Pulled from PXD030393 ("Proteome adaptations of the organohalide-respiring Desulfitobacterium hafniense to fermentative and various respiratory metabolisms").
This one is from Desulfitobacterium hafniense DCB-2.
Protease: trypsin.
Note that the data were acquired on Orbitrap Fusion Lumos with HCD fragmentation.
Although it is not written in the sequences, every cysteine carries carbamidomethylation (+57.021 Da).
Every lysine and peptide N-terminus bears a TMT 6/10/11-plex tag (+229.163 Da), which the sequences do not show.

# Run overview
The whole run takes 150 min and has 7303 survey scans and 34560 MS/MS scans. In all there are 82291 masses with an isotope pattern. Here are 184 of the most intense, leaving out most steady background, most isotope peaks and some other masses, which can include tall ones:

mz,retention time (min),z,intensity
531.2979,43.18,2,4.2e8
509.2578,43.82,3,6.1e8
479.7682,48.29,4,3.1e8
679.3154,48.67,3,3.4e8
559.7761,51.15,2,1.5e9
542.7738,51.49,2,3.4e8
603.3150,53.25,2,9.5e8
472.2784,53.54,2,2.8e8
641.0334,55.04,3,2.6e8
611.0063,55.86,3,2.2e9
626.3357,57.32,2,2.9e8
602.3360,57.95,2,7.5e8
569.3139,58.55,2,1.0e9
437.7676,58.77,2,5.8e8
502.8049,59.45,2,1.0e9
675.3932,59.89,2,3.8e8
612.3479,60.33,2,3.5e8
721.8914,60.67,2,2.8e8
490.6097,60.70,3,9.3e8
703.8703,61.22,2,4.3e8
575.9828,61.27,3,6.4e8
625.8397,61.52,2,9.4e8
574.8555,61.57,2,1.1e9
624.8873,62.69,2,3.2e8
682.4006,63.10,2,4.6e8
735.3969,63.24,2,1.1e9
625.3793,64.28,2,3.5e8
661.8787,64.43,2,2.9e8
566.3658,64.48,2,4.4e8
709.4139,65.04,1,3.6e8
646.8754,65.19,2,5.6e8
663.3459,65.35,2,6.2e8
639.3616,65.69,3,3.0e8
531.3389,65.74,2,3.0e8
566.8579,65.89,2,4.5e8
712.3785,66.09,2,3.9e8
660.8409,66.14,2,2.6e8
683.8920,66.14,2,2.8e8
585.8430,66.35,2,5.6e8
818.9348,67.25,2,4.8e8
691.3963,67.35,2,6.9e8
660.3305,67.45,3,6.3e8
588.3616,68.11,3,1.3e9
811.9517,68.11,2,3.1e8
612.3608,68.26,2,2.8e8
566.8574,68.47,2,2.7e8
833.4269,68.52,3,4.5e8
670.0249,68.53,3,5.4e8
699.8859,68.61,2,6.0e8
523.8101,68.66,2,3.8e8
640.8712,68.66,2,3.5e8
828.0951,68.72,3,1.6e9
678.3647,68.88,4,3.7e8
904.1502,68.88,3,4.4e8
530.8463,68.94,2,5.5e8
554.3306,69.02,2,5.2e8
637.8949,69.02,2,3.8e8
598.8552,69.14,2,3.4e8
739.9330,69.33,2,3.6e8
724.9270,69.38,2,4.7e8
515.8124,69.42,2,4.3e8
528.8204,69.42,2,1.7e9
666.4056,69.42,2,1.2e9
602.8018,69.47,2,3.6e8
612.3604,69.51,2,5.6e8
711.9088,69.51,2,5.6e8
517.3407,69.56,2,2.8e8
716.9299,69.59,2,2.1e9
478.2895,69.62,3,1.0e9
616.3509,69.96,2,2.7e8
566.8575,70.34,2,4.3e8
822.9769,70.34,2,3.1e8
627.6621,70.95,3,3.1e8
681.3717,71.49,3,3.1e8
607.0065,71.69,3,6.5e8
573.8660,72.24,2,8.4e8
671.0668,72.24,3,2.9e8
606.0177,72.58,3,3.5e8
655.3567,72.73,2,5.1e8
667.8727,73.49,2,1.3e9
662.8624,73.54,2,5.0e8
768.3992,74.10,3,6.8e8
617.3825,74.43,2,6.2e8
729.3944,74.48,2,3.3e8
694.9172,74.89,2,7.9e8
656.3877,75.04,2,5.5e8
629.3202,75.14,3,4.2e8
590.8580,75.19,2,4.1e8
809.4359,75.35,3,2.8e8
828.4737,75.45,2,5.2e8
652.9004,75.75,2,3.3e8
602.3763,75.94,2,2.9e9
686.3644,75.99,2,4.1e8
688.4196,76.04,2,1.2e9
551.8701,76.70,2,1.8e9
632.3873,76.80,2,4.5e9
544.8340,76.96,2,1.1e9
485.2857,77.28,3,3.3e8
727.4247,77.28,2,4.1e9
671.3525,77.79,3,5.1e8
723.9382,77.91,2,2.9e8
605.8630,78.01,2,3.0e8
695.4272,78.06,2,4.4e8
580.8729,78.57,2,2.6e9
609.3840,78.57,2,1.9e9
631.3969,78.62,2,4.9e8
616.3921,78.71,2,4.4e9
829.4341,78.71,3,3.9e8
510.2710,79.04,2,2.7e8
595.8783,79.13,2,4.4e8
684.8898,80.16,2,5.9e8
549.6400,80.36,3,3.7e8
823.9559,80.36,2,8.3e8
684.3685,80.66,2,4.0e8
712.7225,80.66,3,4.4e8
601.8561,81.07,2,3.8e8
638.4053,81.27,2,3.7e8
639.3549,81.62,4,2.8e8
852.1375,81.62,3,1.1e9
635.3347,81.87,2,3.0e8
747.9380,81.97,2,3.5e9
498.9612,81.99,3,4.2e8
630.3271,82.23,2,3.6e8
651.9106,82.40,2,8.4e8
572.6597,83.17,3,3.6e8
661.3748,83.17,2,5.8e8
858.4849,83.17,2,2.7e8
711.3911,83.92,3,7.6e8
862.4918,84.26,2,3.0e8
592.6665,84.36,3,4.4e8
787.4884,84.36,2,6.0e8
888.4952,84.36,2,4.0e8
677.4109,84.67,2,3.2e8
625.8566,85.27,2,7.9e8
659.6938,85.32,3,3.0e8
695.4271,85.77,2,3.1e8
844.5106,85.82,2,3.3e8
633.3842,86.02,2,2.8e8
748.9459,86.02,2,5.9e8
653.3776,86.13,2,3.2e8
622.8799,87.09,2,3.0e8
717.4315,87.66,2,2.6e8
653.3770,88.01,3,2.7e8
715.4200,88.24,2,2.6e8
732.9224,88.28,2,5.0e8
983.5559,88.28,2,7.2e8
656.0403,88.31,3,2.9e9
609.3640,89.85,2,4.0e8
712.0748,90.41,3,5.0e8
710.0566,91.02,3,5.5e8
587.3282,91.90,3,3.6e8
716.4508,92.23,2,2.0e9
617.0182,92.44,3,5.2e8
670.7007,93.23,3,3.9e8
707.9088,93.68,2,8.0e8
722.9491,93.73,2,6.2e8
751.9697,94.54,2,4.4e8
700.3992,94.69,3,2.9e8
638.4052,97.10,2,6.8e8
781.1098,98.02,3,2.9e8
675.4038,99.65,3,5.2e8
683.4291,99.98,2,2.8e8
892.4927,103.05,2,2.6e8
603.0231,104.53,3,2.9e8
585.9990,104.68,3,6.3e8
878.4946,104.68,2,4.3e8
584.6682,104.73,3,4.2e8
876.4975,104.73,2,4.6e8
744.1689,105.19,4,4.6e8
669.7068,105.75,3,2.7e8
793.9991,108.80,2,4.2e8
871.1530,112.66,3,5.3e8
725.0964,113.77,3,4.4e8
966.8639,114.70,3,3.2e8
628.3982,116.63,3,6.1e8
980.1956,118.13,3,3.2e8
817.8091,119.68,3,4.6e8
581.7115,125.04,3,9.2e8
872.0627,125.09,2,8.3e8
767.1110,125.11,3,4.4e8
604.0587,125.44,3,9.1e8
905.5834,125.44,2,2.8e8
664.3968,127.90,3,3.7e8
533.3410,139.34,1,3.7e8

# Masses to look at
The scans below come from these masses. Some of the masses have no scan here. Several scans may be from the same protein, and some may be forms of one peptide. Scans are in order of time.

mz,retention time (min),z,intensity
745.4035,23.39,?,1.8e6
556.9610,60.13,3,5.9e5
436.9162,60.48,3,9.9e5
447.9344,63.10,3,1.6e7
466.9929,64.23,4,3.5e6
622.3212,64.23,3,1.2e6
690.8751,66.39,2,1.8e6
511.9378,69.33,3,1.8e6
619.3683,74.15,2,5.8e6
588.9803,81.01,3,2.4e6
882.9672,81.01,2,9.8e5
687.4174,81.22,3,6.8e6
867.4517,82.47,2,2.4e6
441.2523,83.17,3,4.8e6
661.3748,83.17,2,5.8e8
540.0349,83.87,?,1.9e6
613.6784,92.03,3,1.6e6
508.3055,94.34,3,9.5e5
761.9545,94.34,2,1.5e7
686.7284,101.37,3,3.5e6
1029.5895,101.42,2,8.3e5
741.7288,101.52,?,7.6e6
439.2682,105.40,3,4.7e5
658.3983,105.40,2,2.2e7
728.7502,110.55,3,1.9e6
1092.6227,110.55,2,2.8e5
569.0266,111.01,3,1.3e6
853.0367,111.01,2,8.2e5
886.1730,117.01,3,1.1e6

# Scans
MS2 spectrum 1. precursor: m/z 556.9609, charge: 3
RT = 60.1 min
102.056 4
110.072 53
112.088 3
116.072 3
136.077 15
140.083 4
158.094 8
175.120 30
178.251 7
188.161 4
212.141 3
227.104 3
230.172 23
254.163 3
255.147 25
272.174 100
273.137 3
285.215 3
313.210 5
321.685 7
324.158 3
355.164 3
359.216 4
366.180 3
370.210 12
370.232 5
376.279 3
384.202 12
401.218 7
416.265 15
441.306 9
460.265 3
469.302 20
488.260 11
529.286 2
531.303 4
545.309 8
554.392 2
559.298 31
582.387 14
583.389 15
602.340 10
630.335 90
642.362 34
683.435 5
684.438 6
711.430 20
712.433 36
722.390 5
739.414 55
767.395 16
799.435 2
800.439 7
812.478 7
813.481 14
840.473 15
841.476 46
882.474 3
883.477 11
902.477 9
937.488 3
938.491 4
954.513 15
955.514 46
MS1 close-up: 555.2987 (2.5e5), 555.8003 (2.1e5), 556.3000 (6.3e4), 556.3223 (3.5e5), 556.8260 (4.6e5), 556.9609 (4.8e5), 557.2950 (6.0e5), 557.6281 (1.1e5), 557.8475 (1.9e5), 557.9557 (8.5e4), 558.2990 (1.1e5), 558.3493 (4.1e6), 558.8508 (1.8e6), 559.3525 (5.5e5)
Explained peaks:
mz,ion
175.12,y1
416.27,y4
545.31,y5
642.36,y6
321.69,y6++
739.41,y7
370.21,y7++
902.48,y8
359.22,b1
488.26,b2
559.30,b3
630.34,b4
767.40,b5
384.20,b5++
158.09,y1-NH3
722.39,y7-NH3
460.27,a2
531.30,a3
602.34,a4
227.10,int PE
324.16,int PPE
355.16,int PEAG
102.06,immonium E
110.07,immonium H
112.09,immonium R-NH3
136.08,immonium Y
230.17,cleaved tag
Ranked matches: {"EEAAHYPPEAGIR": "almost certain"}

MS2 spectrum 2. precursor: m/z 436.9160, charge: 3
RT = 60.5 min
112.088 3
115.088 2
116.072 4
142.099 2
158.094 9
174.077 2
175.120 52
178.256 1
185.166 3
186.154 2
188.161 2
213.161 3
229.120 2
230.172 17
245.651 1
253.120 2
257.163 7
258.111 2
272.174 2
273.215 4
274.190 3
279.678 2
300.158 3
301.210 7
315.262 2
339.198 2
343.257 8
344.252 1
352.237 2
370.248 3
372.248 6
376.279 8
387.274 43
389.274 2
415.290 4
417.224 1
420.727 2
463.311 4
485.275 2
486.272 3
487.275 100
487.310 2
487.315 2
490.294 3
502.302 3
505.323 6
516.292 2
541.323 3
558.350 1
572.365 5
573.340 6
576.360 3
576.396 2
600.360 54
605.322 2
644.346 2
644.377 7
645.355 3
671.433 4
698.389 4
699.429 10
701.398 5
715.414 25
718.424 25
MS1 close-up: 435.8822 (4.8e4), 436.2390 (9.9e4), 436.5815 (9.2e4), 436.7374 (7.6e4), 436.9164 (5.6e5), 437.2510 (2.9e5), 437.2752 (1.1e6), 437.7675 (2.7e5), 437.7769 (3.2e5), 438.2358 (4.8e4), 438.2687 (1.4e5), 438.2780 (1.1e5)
Explained peaks:
mz,ion
376.28,y1
505.32,y2
576.36,y3
343.26,b1
490.29,b2
605.32,b3
487.31,y2-H2O
558.35,y3-H2O
279.68,y3-H2O++
541.32,b3-CH4SO
315.26,a1
230.17,cleaved tag
Ranked matches: {"LM[+15.9949]DQAEK": "highly likely"}

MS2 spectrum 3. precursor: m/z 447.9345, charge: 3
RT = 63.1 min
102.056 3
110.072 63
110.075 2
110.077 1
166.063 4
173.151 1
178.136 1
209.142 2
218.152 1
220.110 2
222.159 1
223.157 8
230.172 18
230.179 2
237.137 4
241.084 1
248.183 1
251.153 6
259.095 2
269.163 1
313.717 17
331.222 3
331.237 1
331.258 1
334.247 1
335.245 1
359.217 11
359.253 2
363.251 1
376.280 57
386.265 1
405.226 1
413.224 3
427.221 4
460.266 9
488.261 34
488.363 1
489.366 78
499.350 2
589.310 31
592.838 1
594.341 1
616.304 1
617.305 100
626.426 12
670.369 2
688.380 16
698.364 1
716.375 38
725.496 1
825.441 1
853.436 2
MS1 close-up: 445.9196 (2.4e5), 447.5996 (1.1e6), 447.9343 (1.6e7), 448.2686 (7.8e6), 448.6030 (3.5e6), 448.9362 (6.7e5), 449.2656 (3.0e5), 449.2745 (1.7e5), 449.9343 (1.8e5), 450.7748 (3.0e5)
Explained peaks:
mz,ion
376.28,y1
489.37,y2
626.43,y3
313.72,y3++
725.50,y4
363.25,y4++
359.22,b1
488.26,b2
617.31,b3
716.38,b4
853.44,b5
427.22,b5++
359.25,y1-NH3
698.36,b4-H2O
331.22,a1
460.27,a2
589.31,a3
688.38,a4
825.44,a5
209.14,int VH-CO
223.16,int HL-CO
237.14,int VH
241.08,int EE-H2O
251.15,int HL
259.10,int EE
102.06,immonium E
110.07,immonium H
230.17,cleaved tag
Ranked matches: {"EEEVHLK": "almost certain"}

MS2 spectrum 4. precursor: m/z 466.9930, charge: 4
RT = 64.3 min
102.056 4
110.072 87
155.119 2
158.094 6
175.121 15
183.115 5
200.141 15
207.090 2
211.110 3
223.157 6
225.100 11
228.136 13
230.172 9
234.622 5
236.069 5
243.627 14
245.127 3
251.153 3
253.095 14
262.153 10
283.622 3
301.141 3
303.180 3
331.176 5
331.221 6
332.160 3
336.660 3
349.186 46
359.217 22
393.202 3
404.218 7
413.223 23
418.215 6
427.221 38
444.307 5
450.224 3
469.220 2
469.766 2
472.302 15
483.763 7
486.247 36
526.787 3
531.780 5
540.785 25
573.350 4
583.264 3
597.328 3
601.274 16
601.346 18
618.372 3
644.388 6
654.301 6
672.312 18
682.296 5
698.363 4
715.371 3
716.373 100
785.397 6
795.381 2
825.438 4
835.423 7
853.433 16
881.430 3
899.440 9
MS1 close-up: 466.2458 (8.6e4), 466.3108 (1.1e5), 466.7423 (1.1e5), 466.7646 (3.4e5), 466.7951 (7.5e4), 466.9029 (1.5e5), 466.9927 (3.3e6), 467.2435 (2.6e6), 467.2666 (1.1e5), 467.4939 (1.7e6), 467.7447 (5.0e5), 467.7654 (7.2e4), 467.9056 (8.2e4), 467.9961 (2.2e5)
Explained peaks:
mz,ion
175.12,y1
262.15,y2
349.19,y3
486.25,y4
243.63,y4++
601.27,y5
301.14,y5++
672.31,y6
336.66,y6++
785.40,y7
393.20,y7++
899.44,y8
450.22,y8++
359.22,b1
472.30,b2
601.35,b3
716.37,b4
853.43,b5
427.22,b5++
483.76,b6++
540.79,b7++
597.33,b8++
158.09,y1-NH3
245.13,y2-NH3
331.18,y3-H2O
332.16,y3-NH3
469.22,y4-NH3
234.62,y4-H2O++
583.26,y5-H2O
654.30,y6-H2O
881.43,y8-H2O
698.36,b4-H2O
835.42,b5-H2O
418.22,b5-H2O++
531.78,b7-H2O++
331.22,a1
444.31,a2
573.35,a3
825.44,a5
200.14,int IN-CO
207.09,int HS-H2O
223.16,int HI-CO
225.10,int HS
228.14,int IN
251.15,int HI
253.10,int DH
102.06,immonium E
110.07,immonium H
230.17,cleaved tag
Ranked matches: {"Q[+0.9840]IEDHINLADHSSR": "almost certain"}

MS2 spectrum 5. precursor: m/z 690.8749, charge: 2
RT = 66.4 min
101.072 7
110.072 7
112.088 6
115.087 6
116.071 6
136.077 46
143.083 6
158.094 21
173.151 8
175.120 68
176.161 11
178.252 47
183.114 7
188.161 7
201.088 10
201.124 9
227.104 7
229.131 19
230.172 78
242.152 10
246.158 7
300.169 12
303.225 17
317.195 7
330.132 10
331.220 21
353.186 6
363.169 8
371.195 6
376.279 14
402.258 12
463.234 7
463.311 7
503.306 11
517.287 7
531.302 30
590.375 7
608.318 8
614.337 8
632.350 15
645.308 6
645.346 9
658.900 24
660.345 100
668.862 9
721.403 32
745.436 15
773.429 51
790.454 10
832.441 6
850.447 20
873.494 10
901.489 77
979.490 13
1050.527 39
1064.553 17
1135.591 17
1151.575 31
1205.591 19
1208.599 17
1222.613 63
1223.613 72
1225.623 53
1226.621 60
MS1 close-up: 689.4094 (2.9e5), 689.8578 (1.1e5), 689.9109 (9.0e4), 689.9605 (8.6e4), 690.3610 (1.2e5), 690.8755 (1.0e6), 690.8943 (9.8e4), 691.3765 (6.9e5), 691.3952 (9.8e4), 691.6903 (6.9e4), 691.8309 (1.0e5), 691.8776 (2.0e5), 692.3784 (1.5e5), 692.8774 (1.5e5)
Explained peaks:
mz,ion
175.12,y1
246.16,y2
317.20,y3
608.32,y5
721.40,y6
850.45,y7
979.49,y8
1050.53,y9
331.22,b1
402.26,b2
531.30,b3
660.35,b4
773.43,b5
901.49,b6
1064.55,b7
1135.59,b8
158.09,y1-NH3
229.13,y2-NH3
300.17,y3-NH3
463.23,y4-NH3
832.44,y7-H2O
303.23,a1
503.31,a3
632.35,a4
745.44,a5
873.49,a6
115.09,int AA-CO
143.08,int AA
201.09,int AQ[+0.9840]
242.15,int LQ
330.13,int AQ[+0.9840]E
353.19,int ELQ-H2O
363.17,int QYA
371.20,int ELQ
101.07,immonium Q
112.09,immonium R-NH3
136.08,immonium Y
230.17,cleaved tag
Ranked matches: {"TAQ[+0.9840]ELQYAAR": "almost certain"}

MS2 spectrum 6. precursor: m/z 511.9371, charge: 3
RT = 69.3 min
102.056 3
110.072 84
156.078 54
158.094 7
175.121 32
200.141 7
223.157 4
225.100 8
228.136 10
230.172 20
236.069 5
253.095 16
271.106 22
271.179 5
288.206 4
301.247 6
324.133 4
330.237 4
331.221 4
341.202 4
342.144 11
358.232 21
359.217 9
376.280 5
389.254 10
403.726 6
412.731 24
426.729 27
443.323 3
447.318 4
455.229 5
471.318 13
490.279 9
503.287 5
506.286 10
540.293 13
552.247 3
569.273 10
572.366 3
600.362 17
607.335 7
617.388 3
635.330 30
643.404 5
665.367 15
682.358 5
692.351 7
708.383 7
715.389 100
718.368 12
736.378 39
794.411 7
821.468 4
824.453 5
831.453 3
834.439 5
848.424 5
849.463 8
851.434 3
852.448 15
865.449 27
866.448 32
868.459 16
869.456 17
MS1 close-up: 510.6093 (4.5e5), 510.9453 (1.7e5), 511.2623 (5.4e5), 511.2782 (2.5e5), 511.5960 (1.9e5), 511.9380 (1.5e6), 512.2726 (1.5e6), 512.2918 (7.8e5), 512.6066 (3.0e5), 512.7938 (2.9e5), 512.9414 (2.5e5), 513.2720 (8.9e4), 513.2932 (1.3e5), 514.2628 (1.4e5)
Explained peaks:
mz,ion
156.08,y1
271.11,y2
342.14,y3
455.23,y4
569.27,y5
682.36,y6
358.23,b1
471.32,b2
600.36,b3
715.39,b4
852.45,b5
426.73,b5++
540.29,b7++
253.10,y2-H2O
324.13,y3-H2O
552.25,y5-NH3
834.44,b5-H2O
330.24,a1
443.32,a2
572.37,a3
824.45,a5
200.14,int IN-CO
228.14,int IN
102.06,immonium E
110.07,immonium H
230.17,cleaved tag
Ranked matches: {"QIEDHINLADH": "almost certain"}

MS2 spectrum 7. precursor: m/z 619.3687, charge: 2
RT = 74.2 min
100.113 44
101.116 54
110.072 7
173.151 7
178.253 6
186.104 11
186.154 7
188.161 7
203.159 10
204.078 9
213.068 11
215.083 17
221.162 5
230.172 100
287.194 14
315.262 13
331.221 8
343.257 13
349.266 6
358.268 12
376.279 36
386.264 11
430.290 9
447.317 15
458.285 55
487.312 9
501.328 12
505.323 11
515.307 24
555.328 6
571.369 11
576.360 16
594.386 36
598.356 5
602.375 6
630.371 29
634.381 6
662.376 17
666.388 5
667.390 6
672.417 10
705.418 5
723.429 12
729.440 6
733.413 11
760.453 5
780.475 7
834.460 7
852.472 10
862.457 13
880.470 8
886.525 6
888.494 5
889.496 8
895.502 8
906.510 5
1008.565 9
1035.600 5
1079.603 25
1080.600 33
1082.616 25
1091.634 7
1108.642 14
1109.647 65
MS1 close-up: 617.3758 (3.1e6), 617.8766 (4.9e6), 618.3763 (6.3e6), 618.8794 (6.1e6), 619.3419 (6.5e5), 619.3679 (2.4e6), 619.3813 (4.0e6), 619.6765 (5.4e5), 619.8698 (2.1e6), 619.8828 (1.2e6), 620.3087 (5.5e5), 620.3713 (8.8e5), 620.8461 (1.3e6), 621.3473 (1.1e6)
Explained peaks:
mz,ion
376.28,y1
505.32,y2
576.36,y3
723.43,y4
852.47,y5
287.19,b1
386.26,b2
515.31,b3
662.38,b4
733.41,b5
862.46,b6
705.42,y4-H2O
834.46,y5-H2O
358.27,a2
487.31,a3
634.38,a4
230.17,cleaved tag
Ranked matches: {"GVQ[+0.9840]FAEK": "almost certain"}

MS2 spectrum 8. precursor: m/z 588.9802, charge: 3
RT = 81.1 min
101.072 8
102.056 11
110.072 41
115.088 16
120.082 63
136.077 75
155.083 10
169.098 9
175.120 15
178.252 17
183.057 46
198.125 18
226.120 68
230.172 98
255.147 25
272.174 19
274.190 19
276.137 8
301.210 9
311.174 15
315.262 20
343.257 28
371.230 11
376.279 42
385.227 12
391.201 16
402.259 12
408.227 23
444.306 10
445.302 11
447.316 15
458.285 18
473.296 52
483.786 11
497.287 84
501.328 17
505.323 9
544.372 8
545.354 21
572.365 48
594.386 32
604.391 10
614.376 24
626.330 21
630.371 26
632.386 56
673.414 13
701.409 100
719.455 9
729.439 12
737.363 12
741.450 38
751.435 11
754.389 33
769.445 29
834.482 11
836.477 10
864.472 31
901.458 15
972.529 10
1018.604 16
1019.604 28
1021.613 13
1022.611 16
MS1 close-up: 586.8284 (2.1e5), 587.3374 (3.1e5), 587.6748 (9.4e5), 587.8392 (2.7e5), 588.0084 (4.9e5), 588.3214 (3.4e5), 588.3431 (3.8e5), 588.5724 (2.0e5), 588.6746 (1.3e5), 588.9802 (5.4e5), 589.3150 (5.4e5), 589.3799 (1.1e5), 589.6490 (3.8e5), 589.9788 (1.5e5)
Explained peaks:
mz,ion
175.12,y1
272.17,y2
497.29,y4
626.33,y5
754.39,y6
901.46,y7
301.21,b1
402.26,b2
473.30,b3
572.37,b4
701.41,b5
864.47,b6
255.15,y2-NH3
737.36,y6-NH3
445.30,a3
544.37,a4
673.41,a5
836.48,a6
101.07,immonium Q
102.06,immonium E
120.08,immonium F
136.08,immonium Y
230.17,cleaved tag
Ranked matches: {"ATAVEYFQEPQPR": "almost certain"}

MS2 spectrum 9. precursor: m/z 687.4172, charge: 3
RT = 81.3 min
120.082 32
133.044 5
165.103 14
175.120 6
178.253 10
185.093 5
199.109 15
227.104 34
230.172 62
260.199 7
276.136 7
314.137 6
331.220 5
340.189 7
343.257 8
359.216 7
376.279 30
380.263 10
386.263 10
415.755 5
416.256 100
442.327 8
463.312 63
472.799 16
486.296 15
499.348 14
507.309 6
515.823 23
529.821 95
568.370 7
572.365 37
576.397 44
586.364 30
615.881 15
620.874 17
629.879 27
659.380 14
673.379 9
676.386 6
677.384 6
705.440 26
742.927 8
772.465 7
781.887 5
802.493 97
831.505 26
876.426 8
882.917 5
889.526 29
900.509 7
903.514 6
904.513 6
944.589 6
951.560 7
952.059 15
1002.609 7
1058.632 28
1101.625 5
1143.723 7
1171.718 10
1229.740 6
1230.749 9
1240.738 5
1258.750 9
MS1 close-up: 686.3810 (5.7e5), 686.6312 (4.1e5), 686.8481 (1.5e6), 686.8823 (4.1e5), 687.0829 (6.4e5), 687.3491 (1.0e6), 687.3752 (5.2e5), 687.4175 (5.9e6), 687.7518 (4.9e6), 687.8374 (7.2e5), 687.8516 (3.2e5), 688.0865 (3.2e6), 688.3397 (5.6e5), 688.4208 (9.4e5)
Explained peaks:
mz,ion
376.28,y1
463.31,y2
576.40,y3
705.44,y4
802.49,y5
889.53,y6
1002.61,y7
1229.74,y9
359.22,b1
831.51,b3
416.26,b3++
944.59,b4
472.80,b4++
1058.63,b5
529.82,b5++
1171.72,b6
586.36,b6++
1258.75,b7
629.88,b7++
742.93,b9++
1240.74,b7-H2O
620.87,b7-H2O++
331.22,a1
1143.72,a6
1230.75,a7
185.09,int SP
199.11,int PE-CO
227.10,int PE
314.14,int SPE
340.19,int PEI
230.17,cleaved tag
Ranked matches: {"EKDINLSPEISK": "almost certain"}

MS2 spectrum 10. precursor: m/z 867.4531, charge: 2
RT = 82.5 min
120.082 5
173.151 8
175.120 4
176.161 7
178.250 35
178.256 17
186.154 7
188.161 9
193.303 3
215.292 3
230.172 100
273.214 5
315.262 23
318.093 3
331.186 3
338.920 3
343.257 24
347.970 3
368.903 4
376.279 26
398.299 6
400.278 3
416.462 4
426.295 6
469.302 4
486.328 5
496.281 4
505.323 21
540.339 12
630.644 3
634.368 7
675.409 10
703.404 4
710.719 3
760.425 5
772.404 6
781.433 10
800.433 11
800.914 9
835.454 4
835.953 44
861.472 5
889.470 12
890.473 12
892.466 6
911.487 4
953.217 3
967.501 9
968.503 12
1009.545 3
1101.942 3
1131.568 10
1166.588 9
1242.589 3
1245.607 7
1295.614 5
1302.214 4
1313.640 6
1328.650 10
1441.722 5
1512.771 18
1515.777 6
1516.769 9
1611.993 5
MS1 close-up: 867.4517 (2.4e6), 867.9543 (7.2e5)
Explained peaks:
mz,ion
376.28,y1
505.32,y2
634.37,y3
781.43,y4
967.50,y6
343.26,b1
892.47,y5-H2O
426.30,b2-CH4SO
540.34,b3-CH4SO
703.40,b4-CH4SO
760.43,b5-CH4SO
889.47,b6-CH4SO
315.26,a1
835.45,p-CH4SO++
120.08,immonium F
230.17,cleaved tag
890.47,b6-CH4SO iso1
Ranked matches: {"LM[+15.9949]NYGEFEEK": "highly likely"}

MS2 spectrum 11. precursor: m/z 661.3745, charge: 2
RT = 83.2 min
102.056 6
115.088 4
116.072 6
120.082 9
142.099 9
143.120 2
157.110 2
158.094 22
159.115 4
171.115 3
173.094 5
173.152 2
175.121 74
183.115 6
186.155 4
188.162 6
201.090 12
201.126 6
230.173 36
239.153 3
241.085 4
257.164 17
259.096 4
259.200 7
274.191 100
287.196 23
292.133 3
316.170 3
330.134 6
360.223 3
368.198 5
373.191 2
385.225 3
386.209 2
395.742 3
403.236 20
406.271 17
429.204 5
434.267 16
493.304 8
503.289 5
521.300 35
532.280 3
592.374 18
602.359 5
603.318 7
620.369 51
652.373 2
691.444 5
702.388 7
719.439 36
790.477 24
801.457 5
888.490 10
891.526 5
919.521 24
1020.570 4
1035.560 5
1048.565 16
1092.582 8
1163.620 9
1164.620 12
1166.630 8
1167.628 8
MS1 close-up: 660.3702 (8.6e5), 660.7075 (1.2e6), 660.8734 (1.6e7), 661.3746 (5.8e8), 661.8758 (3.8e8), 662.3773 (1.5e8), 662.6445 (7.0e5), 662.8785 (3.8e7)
Explained peaks:
mz,ion
175.12,y1
274.19,y2
403.24,y3
532.28,y4
603.32,y5
702.39,y6
801.46,y7
888.49,y8
1035.56,y9
287.20,b1
434.27,b2
521.30,b3
620.37,b4
719.44,b5
790.48,b6
919.52,b7
1048.57,b8
157.11,y1-H2O
158.09,y1-NH3
257.16,y2-NH3
385.23,y3-H2O
386.21,y3-NH3
503.29,b3-H2O
602.36,b4-H2O
259.20,a1
406.27,a2
493.30,a3
592.37,a4
691.44,a5
891.53,a7
1020.57,a8
652.37,p-H2O++
143.12,int VA-CO
171.12,int VA
173.09,int AE-CO
201.09,int AE
241.09,int EE-H2O
259.10,int EE
330.13,int AEE
429.20,int VAEE
102.06,immonium E
120.08,immonium F
230.17,cleaved tag
Ranked matches: {"GFSVVAEEVR": "almost certain"}

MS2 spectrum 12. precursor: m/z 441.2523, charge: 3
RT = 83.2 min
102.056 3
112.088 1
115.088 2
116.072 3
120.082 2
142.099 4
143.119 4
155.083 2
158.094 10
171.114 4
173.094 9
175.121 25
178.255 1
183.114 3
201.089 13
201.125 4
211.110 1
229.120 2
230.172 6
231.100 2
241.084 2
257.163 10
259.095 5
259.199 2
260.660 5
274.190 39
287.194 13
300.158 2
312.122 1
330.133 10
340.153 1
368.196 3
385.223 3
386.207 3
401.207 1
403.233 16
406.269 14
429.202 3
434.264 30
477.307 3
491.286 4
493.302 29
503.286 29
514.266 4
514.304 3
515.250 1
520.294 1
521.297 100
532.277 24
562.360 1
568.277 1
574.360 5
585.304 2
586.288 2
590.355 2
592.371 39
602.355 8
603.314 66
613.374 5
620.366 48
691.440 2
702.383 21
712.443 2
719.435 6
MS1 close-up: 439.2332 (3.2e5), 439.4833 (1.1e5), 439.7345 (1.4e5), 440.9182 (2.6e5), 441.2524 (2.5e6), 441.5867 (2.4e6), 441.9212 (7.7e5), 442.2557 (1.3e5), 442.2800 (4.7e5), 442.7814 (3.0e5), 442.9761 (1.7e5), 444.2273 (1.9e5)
The same neutral mass as scan 11, in a different charge state and at about the same time. Shared peaks include that scan's b4, b5, y1, y2, y3, y4, y5 and y6.
Explained peaks:
mz,ion
175.12,y1
274.19,y2
403.23,y3
532.28,y4
603.31,y5
702.38,y6
287.19,b1
434.26,b2
521.30,b3
620.37,b4
719.44,b5
158.09,y1-NH3
257.16,y2-NH3
385.22,y3-H2O
386.21,y3-NH3
514.27,y4-H2O
515.25,y4-NH3
585.30,y5-H2O
586.29,y5-NH3
503.29,b3-H2O
602.36,b4-H2O
259.20,a1
406.27,a2
493.30,a3
592.37,a4
691.44,a5
143.12,int VA-CO
171.11,int VA
173.09,int AE-CO
201.09,int AE
201.13,int EV-CO
211.11,int EV-H2O
229.12,int EV
231.10,int EE-CO
241.08,int EE-H2O
259.10,int EE
300.16,int VAE
312.12,int AEE-H2O
330.13,int AEE
429.20,int VAEE
102.06,immonium E
112.09,immonium R-NH3
120.08,immonium F
230.17,cleaved tag
Ranked matches: {"GFSVVAEEVR": "almost certain"}

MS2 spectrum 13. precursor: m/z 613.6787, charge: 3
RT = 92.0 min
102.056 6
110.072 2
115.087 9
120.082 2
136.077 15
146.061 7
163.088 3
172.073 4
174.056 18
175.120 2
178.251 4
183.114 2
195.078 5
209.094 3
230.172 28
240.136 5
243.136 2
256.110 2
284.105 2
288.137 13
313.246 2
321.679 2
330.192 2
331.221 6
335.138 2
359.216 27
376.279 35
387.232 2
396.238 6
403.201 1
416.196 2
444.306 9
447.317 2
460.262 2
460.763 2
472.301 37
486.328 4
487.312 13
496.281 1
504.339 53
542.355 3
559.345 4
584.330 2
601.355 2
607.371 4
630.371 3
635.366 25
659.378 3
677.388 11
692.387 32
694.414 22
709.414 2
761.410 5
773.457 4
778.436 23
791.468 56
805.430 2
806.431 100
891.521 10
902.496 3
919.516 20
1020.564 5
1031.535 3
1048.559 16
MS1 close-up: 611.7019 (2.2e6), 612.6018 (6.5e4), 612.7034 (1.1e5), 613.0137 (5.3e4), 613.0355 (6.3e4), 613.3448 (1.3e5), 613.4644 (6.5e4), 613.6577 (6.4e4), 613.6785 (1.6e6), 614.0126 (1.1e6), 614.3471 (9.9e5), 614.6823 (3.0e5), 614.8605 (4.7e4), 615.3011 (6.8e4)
Explained peaks:
mz,ion
376.28,y1
504.34,y2
694.41,y3
791.47,y4
396.24,y4++
460.76,y5++
359.22,b1
472.30,b2
635.37,b3
692.39,b4
806.43,b5
919.52,b6
1048.56,b7
486.33,y2-H2O
487.31,y2-NH3
677.39,y3-NH3
773.46,y4-H2O
902.50,b6-NH3
1031.54,b7-NH3
331.22,a1
444.31,a2
607.37,a3
778.44,a5
891.52,a6
1020.56,a7
172.07,int GN
243.14,int LE
288.14,int PW[+3.9949]
335.14,int YGN
416.20,int PW[+3.9949]Q
102.06,immonium E
136.08,immonium Y
230.17,cleaved tag
Ranked matches: {"EIYGNLEPW[+3.9949]QK": "highly likely"}

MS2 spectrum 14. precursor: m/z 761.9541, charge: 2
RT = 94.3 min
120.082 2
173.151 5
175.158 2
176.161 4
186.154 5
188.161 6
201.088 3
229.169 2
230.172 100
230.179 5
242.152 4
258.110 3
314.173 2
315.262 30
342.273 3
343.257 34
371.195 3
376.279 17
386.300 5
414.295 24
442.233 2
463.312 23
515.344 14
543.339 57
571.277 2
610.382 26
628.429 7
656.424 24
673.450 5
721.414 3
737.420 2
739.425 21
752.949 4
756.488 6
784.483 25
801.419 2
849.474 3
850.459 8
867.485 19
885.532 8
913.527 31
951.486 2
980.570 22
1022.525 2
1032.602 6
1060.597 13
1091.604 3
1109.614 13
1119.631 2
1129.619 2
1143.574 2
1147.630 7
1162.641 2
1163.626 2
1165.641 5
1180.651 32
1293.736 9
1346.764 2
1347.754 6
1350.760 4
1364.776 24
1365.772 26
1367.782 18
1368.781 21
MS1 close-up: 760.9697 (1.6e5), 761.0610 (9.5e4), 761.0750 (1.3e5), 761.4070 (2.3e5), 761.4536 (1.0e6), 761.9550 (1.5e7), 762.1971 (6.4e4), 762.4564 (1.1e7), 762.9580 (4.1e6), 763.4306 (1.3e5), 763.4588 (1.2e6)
Explained peaks:
mz,ion
376.28,y1
463.31,y2
610.38,y3
739.43,y4
867.49,y5
980.57,y6
1109.61,y7
1180.65,y8
343.26,b1
414.30,b2
543.34,b3
656.42,b4
784.48,b5
913.53,b6
1060.60,b7
1147.63,b8
721.41,y4-H2O
849.47,y5-H2O
850.46,y5-NH3
1091.60,y7-H2O
1162.64,y8-H2O
1163.63,y8-NH3
1129.62,b8-H2O
315.26,a1
386.30,a2
515.34,a3
628.43,a4
756.49,a5
885.53,a6
1032.60,a7
1119.63,a8
752.95,p-H2O++
201.09,int AE
242.15,int LQ
258.11,int QE
314.17,int AEL
371.20,int ELQ
442.23,int AELQ
120.08,immonium F
230.17,cleaved tag
Ranked matches: {"IAELQEFSK": "almost certain"}

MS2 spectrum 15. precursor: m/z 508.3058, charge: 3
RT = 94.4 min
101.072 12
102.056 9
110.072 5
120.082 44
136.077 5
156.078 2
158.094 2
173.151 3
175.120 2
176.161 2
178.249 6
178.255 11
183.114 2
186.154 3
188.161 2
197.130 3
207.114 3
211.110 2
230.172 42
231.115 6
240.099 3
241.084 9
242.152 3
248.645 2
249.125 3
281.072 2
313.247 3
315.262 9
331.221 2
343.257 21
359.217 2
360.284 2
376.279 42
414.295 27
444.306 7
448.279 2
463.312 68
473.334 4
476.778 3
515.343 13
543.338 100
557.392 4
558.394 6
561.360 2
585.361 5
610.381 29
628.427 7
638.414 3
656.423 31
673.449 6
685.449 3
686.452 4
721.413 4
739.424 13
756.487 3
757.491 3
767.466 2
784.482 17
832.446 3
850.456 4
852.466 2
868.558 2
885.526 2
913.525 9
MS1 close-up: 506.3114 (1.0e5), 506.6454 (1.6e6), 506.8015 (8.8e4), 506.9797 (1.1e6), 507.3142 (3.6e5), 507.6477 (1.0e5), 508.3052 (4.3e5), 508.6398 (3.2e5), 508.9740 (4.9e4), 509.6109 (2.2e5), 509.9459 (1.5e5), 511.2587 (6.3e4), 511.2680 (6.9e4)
The same neutral mass as scan 14, in a different charge state and at about the same time. Recurring here: scan 14's b3, b4, b5, b6, y1, y2, y3 and y4.
Explained peaks:
mz,ion
376.28,y1
463.31,y2
610.38,y3
739.42,y4
343.26,b1
414.30,b2
543.34,b3
656.42,b4
784.48,b5
913.53,b6
721.41,y4-H2O
850.46,y5-NH3
638.41,b4-H2O
315.26,a1
515.34,a3
628.43,a4
756.49,a5
885.53,a6
242.15,int LQ
101.07,immonium Q
102.06,immonium E
120.08,immonium F
230.17,cleaved tag
Ranked matches: {"IAELQEFSK": "almost certain"}

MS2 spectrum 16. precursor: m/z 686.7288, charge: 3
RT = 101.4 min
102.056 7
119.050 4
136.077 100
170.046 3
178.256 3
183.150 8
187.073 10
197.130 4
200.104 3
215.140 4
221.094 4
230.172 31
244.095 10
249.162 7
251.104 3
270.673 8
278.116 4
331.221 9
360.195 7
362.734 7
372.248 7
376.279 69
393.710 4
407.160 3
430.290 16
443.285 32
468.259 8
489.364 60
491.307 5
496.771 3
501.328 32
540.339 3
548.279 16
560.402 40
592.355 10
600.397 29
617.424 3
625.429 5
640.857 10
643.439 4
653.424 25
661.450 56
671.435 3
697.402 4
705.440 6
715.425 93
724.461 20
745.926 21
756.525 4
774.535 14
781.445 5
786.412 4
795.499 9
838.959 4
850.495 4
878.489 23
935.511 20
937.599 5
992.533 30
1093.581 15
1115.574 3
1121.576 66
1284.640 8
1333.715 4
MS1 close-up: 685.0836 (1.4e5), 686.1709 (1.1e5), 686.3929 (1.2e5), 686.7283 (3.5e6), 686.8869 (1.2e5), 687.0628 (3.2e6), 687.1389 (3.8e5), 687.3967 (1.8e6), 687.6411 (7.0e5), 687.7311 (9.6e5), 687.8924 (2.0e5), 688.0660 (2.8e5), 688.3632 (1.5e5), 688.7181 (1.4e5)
Explained peaks:
mz,ion
376.28,y1
489.36,y2
560.40,y3
661.45,y4
774.54,y5
937.60,y6
331.22,b1
430.29,b2
501.33,b3
600.40,b4
715.43,b5
878.49,b6
935.51,b7
992.53,b8
1121.58,b9
1284.64,b10
643.44,y4-H2O
756.53,y5-H2O
850.50,a6
1093.58,a9
187.07,int GE
197.13,int LT-H2O
215.14,int LT
221.09,int YG
244.10,int GGE
278.12,int YGG
407.16,int YGGE
102.06,immonium E
136.08,immonium Y
230.17,cleaved tag
Ranked matches: {"TVAVDYGGEYLTAIK": "almost certain"}

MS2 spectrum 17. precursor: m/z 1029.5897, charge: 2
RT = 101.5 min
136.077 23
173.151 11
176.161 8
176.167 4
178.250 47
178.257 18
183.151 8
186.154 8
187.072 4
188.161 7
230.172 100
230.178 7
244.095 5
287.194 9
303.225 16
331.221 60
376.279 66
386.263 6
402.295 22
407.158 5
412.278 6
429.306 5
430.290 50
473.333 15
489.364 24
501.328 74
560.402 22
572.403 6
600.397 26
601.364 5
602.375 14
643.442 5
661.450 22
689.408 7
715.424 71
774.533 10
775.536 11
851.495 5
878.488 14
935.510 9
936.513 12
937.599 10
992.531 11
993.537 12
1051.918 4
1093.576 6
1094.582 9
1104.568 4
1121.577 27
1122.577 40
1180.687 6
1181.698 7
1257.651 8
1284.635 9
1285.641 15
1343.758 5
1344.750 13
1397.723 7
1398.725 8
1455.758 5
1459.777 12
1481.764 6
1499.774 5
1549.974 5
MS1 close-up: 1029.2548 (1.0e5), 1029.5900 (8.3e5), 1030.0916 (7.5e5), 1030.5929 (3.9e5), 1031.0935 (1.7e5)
The same neutral mass as scan 16, at another charge and at about the same time. Recurring here: scan 16's b9, b10, y1, y2, y3, y4, y5 and y6.
Explained peaks:
mz,ion
376.28,y1
489.36,y2
560.40,y3
661.45,y4
774.53,y5
937.60,y6
1180.69,y9
1343.76,y10
331.22,b1
430.29,b2
501.33,b3
600.40,b4
715.42,b5
878.49,b6
935.51,b7
992.53,b8
1121.58,b9
1284.64,b10
1397.72,b11
643.44,y4-H2O
412.28,b2-H2O
303.23,a1
402.30,a2
473.33,a3
572.40,a4
1093.58,a9
187.07,int GE
244.10,int GGE
407.16,int YGGE
136.08,immonium Y
230.17,cleaved tag
993.54,b8 iso1
1181.70,y9 iso1
1398.73,b11 iso1
Ranked matches: {"TVAVDYGGEYLTAIK": "almost certain"}

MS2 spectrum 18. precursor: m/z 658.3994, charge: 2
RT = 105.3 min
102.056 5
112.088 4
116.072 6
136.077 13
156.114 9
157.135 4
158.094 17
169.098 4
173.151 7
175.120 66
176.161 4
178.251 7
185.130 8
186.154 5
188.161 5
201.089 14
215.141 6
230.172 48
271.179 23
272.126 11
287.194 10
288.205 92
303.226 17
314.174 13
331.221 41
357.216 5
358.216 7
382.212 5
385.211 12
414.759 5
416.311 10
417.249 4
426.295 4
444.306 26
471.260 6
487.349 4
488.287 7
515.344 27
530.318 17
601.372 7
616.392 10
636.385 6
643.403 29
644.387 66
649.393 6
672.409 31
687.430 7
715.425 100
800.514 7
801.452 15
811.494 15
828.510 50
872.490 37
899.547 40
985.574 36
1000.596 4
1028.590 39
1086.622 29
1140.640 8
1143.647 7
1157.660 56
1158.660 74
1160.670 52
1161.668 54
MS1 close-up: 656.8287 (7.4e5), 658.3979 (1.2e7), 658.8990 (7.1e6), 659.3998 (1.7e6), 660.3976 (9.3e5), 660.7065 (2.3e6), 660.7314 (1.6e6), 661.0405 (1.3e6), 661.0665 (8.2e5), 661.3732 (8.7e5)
Explained peaks:
mz,ion
175.12,y1
288.21,y2
417.25,y3
488.29,y4
601.37,y5
672.41,y6
801.45,y7
872.49,y8
985.57,y9
331.22,b1
444.31,b2
515.34,b3
644.39,b4
715.43,b5
828.51,b6
899.55,b7
1028.59,b8
158.09,y1-NH3
271.18,y2-NH3
471.26,y4-NH3
426.30,b2-H2O
303.23,a1
416.31,a2
487.35,a3
616.39,a4
687.43,a5
800.51,a6
1000.60,a8
649.39,p-H2O++
157.14,int IA-CO
185.13,int IA
201.09,int AE
272.13,int AEA
314.17,int IAE
385.21,int IAEA
102.06,immonium E
112.09,immonium R-NH3
230.17,cleaved tag
Ranked matches: {"TIAEALAELR": "almost certain"}

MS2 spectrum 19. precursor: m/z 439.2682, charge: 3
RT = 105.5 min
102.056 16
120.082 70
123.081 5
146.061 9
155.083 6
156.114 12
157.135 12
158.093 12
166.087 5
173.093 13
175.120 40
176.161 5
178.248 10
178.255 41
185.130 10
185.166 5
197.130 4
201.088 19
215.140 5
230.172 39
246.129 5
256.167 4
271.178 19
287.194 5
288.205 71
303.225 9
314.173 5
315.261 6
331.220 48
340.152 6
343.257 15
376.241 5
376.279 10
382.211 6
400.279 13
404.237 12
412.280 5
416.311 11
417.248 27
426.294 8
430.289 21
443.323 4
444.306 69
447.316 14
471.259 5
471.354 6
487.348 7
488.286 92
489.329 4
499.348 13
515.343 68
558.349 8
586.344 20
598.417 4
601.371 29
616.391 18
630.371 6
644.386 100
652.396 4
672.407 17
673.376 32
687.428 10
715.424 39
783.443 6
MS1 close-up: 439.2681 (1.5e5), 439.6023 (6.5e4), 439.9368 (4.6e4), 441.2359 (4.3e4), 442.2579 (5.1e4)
Same neutral mass as scan 18, at another charge and at about the same time. Recurring here: that scan's b4, b5, y1, y2, y3, y4, y5 and y6.
Explained peaks:
mz,ion
175.12,y1
288.21,y2
417.25,y3
488.29,y4
601.37,y5
672.41,y6
331.22,b1
444.31,b2
515.34,b3
644.39,b4
715.42,b5
158.09,y1-NH3
271.18,y2-NH3
471.26,y4-NH3
783.44,y7-H2O
426.29,b2-H2O
303.23,a1
416.31,a2
487.35,a3
616.39,a4
687.43,a5
157.14,int IA-CO
173.09,int AE-CO
185.13,int IA
201.09,int AE
256.17,int ALA
314.17,int IAE
102.06,immonium E
230.17,cleaved tag
Ranked matches: {"TIAEALAELR": "almost certain"}

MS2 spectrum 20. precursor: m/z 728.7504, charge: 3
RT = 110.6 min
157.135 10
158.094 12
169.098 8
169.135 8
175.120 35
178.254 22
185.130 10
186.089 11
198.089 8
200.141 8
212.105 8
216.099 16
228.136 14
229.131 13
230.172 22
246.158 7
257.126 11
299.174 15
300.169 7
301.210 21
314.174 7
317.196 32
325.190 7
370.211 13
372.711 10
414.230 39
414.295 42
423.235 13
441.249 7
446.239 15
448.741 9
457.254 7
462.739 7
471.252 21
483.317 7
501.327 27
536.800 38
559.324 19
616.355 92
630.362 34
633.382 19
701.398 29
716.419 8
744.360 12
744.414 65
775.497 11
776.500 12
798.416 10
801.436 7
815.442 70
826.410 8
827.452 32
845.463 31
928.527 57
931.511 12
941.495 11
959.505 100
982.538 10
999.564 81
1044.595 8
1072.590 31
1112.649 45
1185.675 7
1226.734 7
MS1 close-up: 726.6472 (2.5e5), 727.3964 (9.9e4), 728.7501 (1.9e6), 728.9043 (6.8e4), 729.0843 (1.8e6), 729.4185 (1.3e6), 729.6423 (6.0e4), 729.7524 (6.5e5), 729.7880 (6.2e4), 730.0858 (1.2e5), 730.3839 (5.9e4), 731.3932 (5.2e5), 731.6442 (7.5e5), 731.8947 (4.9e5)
Explained peaks:
mz,ion
175.12,y1
246.16,y2
317.20,y3
446.24,y4
559.32,y5
630.36,y6
701.40,y7
815.44,y8
928.53,y9
999.56,y10
1112.65,y11
301.21,b1
414.30,b2
501.33,b3
616.36,b4
744.41,b5
845.46,b6
959.51,b7
1072.59,b8
1185.68,b9
158.09,y1-NH3
229.13,y2-NH3
300.17,y3-NH3
798.42,y8-NH3
982.54,y10-NH3
483.32,b3-H2O
827.45,b6-H2O
941.50,b7-H2O
716.42,a5
931.51,a7
1044.60,a8
157.14,int LA-CO
185.13,int LA
186.09,int NA
198.09,int TN-H2O
200.14,int NL-CO
216.10,int TN
228.14,int NL
257.13,int NAA
299.17,int ALN
314.17,int AIE
370.21,int ALNA
230.17,cleaved tag
Ranked matches: {"AISDQTNLLALNAAIEAAR": "almost certain"}

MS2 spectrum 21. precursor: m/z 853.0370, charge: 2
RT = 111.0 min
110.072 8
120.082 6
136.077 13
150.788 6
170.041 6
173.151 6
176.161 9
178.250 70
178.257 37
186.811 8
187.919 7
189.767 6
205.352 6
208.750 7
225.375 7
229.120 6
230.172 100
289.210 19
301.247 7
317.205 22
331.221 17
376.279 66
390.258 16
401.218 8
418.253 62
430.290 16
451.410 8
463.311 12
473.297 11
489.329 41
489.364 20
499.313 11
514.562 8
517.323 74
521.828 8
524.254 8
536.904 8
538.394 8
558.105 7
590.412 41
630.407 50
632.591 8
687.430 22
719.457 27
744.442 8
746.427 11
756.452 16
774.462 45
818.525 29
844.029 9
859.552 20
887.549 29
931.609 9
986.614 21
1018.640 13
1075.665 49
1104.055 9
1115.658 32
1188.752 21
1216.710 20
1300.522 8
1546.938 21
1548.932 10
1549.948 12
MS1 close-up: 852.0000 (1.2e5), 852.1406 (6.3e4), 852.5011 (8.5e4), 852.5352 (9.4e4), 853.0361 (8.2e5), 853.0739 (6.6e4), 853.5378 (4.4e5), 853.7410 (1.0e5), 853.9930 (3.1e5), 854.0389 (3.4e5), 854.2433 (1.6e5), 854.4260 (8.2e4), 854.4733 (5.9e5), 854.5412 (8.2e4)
Explained peaks:
mz,ion
376.28,y1
489.36,y2
590.41,y3
719.46,y4
818.53,y5
931.61,y6
1018.64,y7
1075.67,y8
1188.75,y9
317.21,b1
418.25,b2
517.32,b3
630.41,b4
687.43,b5
774.46,b6
887.55,b7
986.61,b8
1115.66,b9
1216.71,b10
499.31,b3-H2O
756.45,b6-H2O
289.21,a1
390.26,a2
489.33,a3
859.55,a7
844.03,p-H2O++
229.12,int VE
230.17,cleaved tag
Ranked matches: {"STVIGSIVETIK": "almost certain"}

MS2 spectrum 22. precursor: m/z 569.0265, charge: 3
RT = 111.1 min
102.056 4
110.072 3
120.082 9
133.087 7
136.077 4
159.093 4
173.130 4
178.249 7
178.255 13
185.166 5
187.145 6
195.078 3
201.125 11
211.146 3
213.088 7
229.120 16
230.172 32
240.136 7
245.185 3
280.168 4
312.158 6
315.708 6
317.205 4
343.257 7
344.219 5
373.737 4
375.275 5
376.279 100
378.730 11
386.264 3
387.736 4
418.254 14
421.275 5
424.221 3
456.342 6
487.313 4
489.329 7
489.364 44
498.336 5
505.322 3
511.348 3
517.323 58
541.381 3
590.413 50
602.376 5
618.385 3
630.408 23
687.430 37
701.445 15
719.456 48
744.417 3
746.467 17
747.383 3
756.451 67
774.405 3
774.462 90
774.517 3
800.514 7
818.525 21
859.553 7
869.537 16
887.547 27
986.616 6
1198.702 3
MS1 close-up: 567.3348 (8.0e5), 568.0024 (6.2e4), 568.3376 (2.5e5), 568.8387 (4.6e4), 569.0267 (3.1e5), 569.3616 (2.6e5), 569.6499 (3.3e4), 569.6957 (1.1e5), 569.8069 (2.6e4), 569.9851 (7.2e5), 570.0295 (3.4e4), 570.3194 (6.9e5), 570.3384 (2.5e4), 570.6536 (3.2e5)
Same neutral mass as scan 21, in a different charge state and at about the same time. Shared peaks include that scan's b6, b7, b8, y1, y2, y3, y4 and y5.
Explained peaks:
mz,ion
376.28,y1
489.36,y2
245.19,y2++
590.41,y3
719.46,y4
818.53,y5
317.21,b1
418.25,b2
517.32,b3
630.41,b4
687.43,b5
774.46,b6
887.55,b7
986.62,b8
701.45,y4-H2O
800.51,y5-H2O
756.45,b6-H2O
869.54,b7-H2O
1198.70,b10-H2O
489.33,a3
746.47,a6
859.55,a7
173.13,int TV-CO
201.13,int TV
229.12,int VE
102.06,immonium E
230.17,cleaved tag
Ranked matches: {"STVIGSIVETIK": "almost certain"}

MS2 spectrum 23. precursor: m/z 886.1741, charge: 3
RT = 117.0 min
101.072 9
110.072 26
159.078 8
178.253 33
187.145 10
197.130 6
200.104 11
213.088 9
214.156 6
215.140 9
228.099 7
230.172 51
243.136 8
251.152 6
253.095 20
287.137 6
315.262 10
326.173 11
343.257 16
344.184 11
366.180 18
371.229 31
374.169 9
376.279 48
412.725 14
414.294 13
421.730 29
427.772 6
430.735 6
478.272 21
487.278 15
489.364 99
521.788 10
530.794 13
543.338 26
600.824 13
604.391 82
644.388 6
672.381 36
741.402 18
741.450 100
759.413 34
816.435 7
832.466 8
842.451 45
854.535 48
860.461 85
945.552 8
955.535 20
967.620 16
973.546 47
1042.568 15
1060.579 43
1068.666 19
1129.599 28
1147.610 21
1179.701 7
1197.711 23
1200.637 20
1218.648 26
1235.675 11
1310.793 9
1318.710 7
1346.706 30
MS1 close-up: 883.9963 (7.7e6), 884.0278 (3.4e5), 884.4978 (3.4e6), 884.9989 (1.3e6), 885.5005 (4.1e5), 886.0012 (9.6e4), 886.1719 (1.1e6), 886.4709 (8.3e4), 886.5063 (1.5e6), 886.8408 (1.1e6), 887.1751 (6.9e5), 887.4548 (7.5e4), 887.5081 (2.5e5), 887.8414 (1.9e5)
Explained peaks:
mz,ion
376.28,y1
489.36,y2
604.39,y3
741.45,y4
371.23,y4++
854.54,y5
427.77,y5++
967.62,y6
1068.67,y7
1197.71,y8
1310.79,y9
343.26,b1
414.29,b2
543.34,b3
672.38,b4
759.41,b5
860.46,b6
973.55,b7
1060.58,b8
1147.61,b9
1218.65,b10
1346.71,b11
1179.70,y8-H2O
741.40,b5-H2O
842.45,b6-H2O
955.54,b7-H2O
1042.57,b8-H2O
1129.60,b9-H2O
1200.64,b10-H2O
315.26,a1
644.39,a4
832.47,a6
945.55,a7
1318.71,a11
159.08,int SA
187.15,int TL-CO
197.13,int TL-H2O
200.10,int AQ
215.14,int TL
243.14,int IE
251.15,int IH
253.10,int HD
287.14,int SAQ
326.17,int IET-H2O
344.18,int IET
366.18,int IHD
374.17,int SSAQ
101.07,immonium Q
110.07,immonium H
230.17,cleaved tag
Ranked matches: {"LAEQ[+0.9840]STLSSAQIETIIHDIK": "almost certain"}

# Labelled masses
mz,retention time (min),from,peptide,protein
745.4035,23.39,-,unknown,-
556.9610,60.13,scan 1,EEAAHYPPEAGIR,Radical SAM domain protein (B8FYW7)
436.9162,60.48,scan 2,LM[+15.9949]DQAEK,accA
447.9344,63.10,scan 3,EEEVHLK,Hut operon positive regulatory protein (B8FPI2)
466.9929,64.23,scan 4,Q[+0.9840]IEDHINLADHSSR,Methyl-accepting chemotaxis sensory transducer (B8FVG5)
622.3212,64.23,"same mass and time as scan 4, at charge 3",Q[+0.9840]IEDHINLADHSSR,Methyl-accepting chemotaxis sensory transducer (B8FVG5)
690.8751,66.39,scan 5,TAQ[+0.9840]ELQYAAR,Methyl-accepting chemotaxis sensory transducer (B8FVG5)
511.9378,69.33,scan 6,QIEDHINLADH,Methyl-accepting chemotaxis sensory transducer (B8FVG5)
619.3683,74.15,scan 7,GVQ[+0.9840]FAEK,Methyl-accepting chemotaxis sensory transducer (B8FVG5)
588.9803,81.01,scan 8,ATAVEYFQEPQPR,Radical SAM domain protein (B8FYW7)
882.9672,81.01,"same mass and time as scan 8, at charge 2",ATAVEYFQEPQPR,Radical SAM domain protein (B8FYW7)
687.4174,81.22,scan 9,EKDINLSPEISK,accA
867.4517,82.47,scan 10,LM[+15.9949]NYGEFEEK,accA
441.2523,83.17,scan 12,GFSVVAEEVR,Methyl-accepting chemotaxis sensory transducer (B8FVG5)
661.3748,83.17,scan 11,GFSVVAEEVR,Methyl-accepting chemotaxis sensory transducer (B8FVG5)
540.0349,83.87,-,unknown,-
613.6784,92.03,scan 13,EIYGNLEPW[+3.9949]QK,accA
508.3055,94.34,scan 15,IAELQEFSK,accA
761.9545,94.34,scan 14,IAELQEFSK,accA
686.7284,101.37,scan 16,TVAVDYGGEYLTAIK,Hut operon positive regulatory protein (B8FPI2)
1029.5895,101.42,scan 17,TVAVDYGGEYLTAIK,Hut operon positive regulatory protein (B8FPI2)
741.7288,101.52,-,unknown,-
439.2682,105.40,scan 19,TIAEALAELR,accA
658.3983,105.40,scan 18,TIAEALAELR,accA
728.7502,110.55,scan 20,AISDQTNLLALNAAIEAAR,Methyl-accepting chemotaxis sensory transducer (B8FVG5)
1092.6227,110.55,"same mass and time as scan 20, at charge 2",AISDQTNLLALNAAIEAAR,Methyl-accepting chemotaxis sensory transducer (B8FVG5)
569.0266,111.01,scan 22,STVIGSIVETIK,Methyl-accepting chemotaxis sensory transducer (B8FVG5)
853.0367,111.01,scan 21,STVIGSIVETIK,Methyl-accepting chemotaxis sensory transducer (B8FVG5)
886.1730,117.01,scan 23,LAEQ[+0.9840]STLSSAQIETIIHDIK,Methyl-accepting chemotaxis sensory transducer (B8FVG5)

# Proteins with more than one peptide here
- Scans 1 and 8: 2 peptides of Radical SAM domain protein (Dhaf_4724, B8FYW7). These scans cover residues 246-258 and 544-556 of its 581 residues.
- Scans 2, 9, 10, 13, 14, 15, 18 and 19: 6 peptides of Acetyl-coenzyme A carboxylase carboxyl transferase subunit alpha (accA, B8FTK8). These scans cover residues 18-38, 49-59, 142-148, 285-294 and 309-318 of its 319 residues.
- Scans 3, 16 and 17: 2 peptides of Hut operon positive regulatory protein (Dhaf_3396, B8FPI2). These scans cover residues 22-28 and 38-52 of its 142 residues.
- Scans 4, 5, 6, 7, 11, 12, 20, 21, 22 and 23: 8 peptides of Methyl-accepting chemotaxis sensory transducer (Dhaf_4362, B8FVG5). These scans cover residues 95-101, 203-216, 257-287, 294-303, 305-324 and 431-440 of its 445 residues.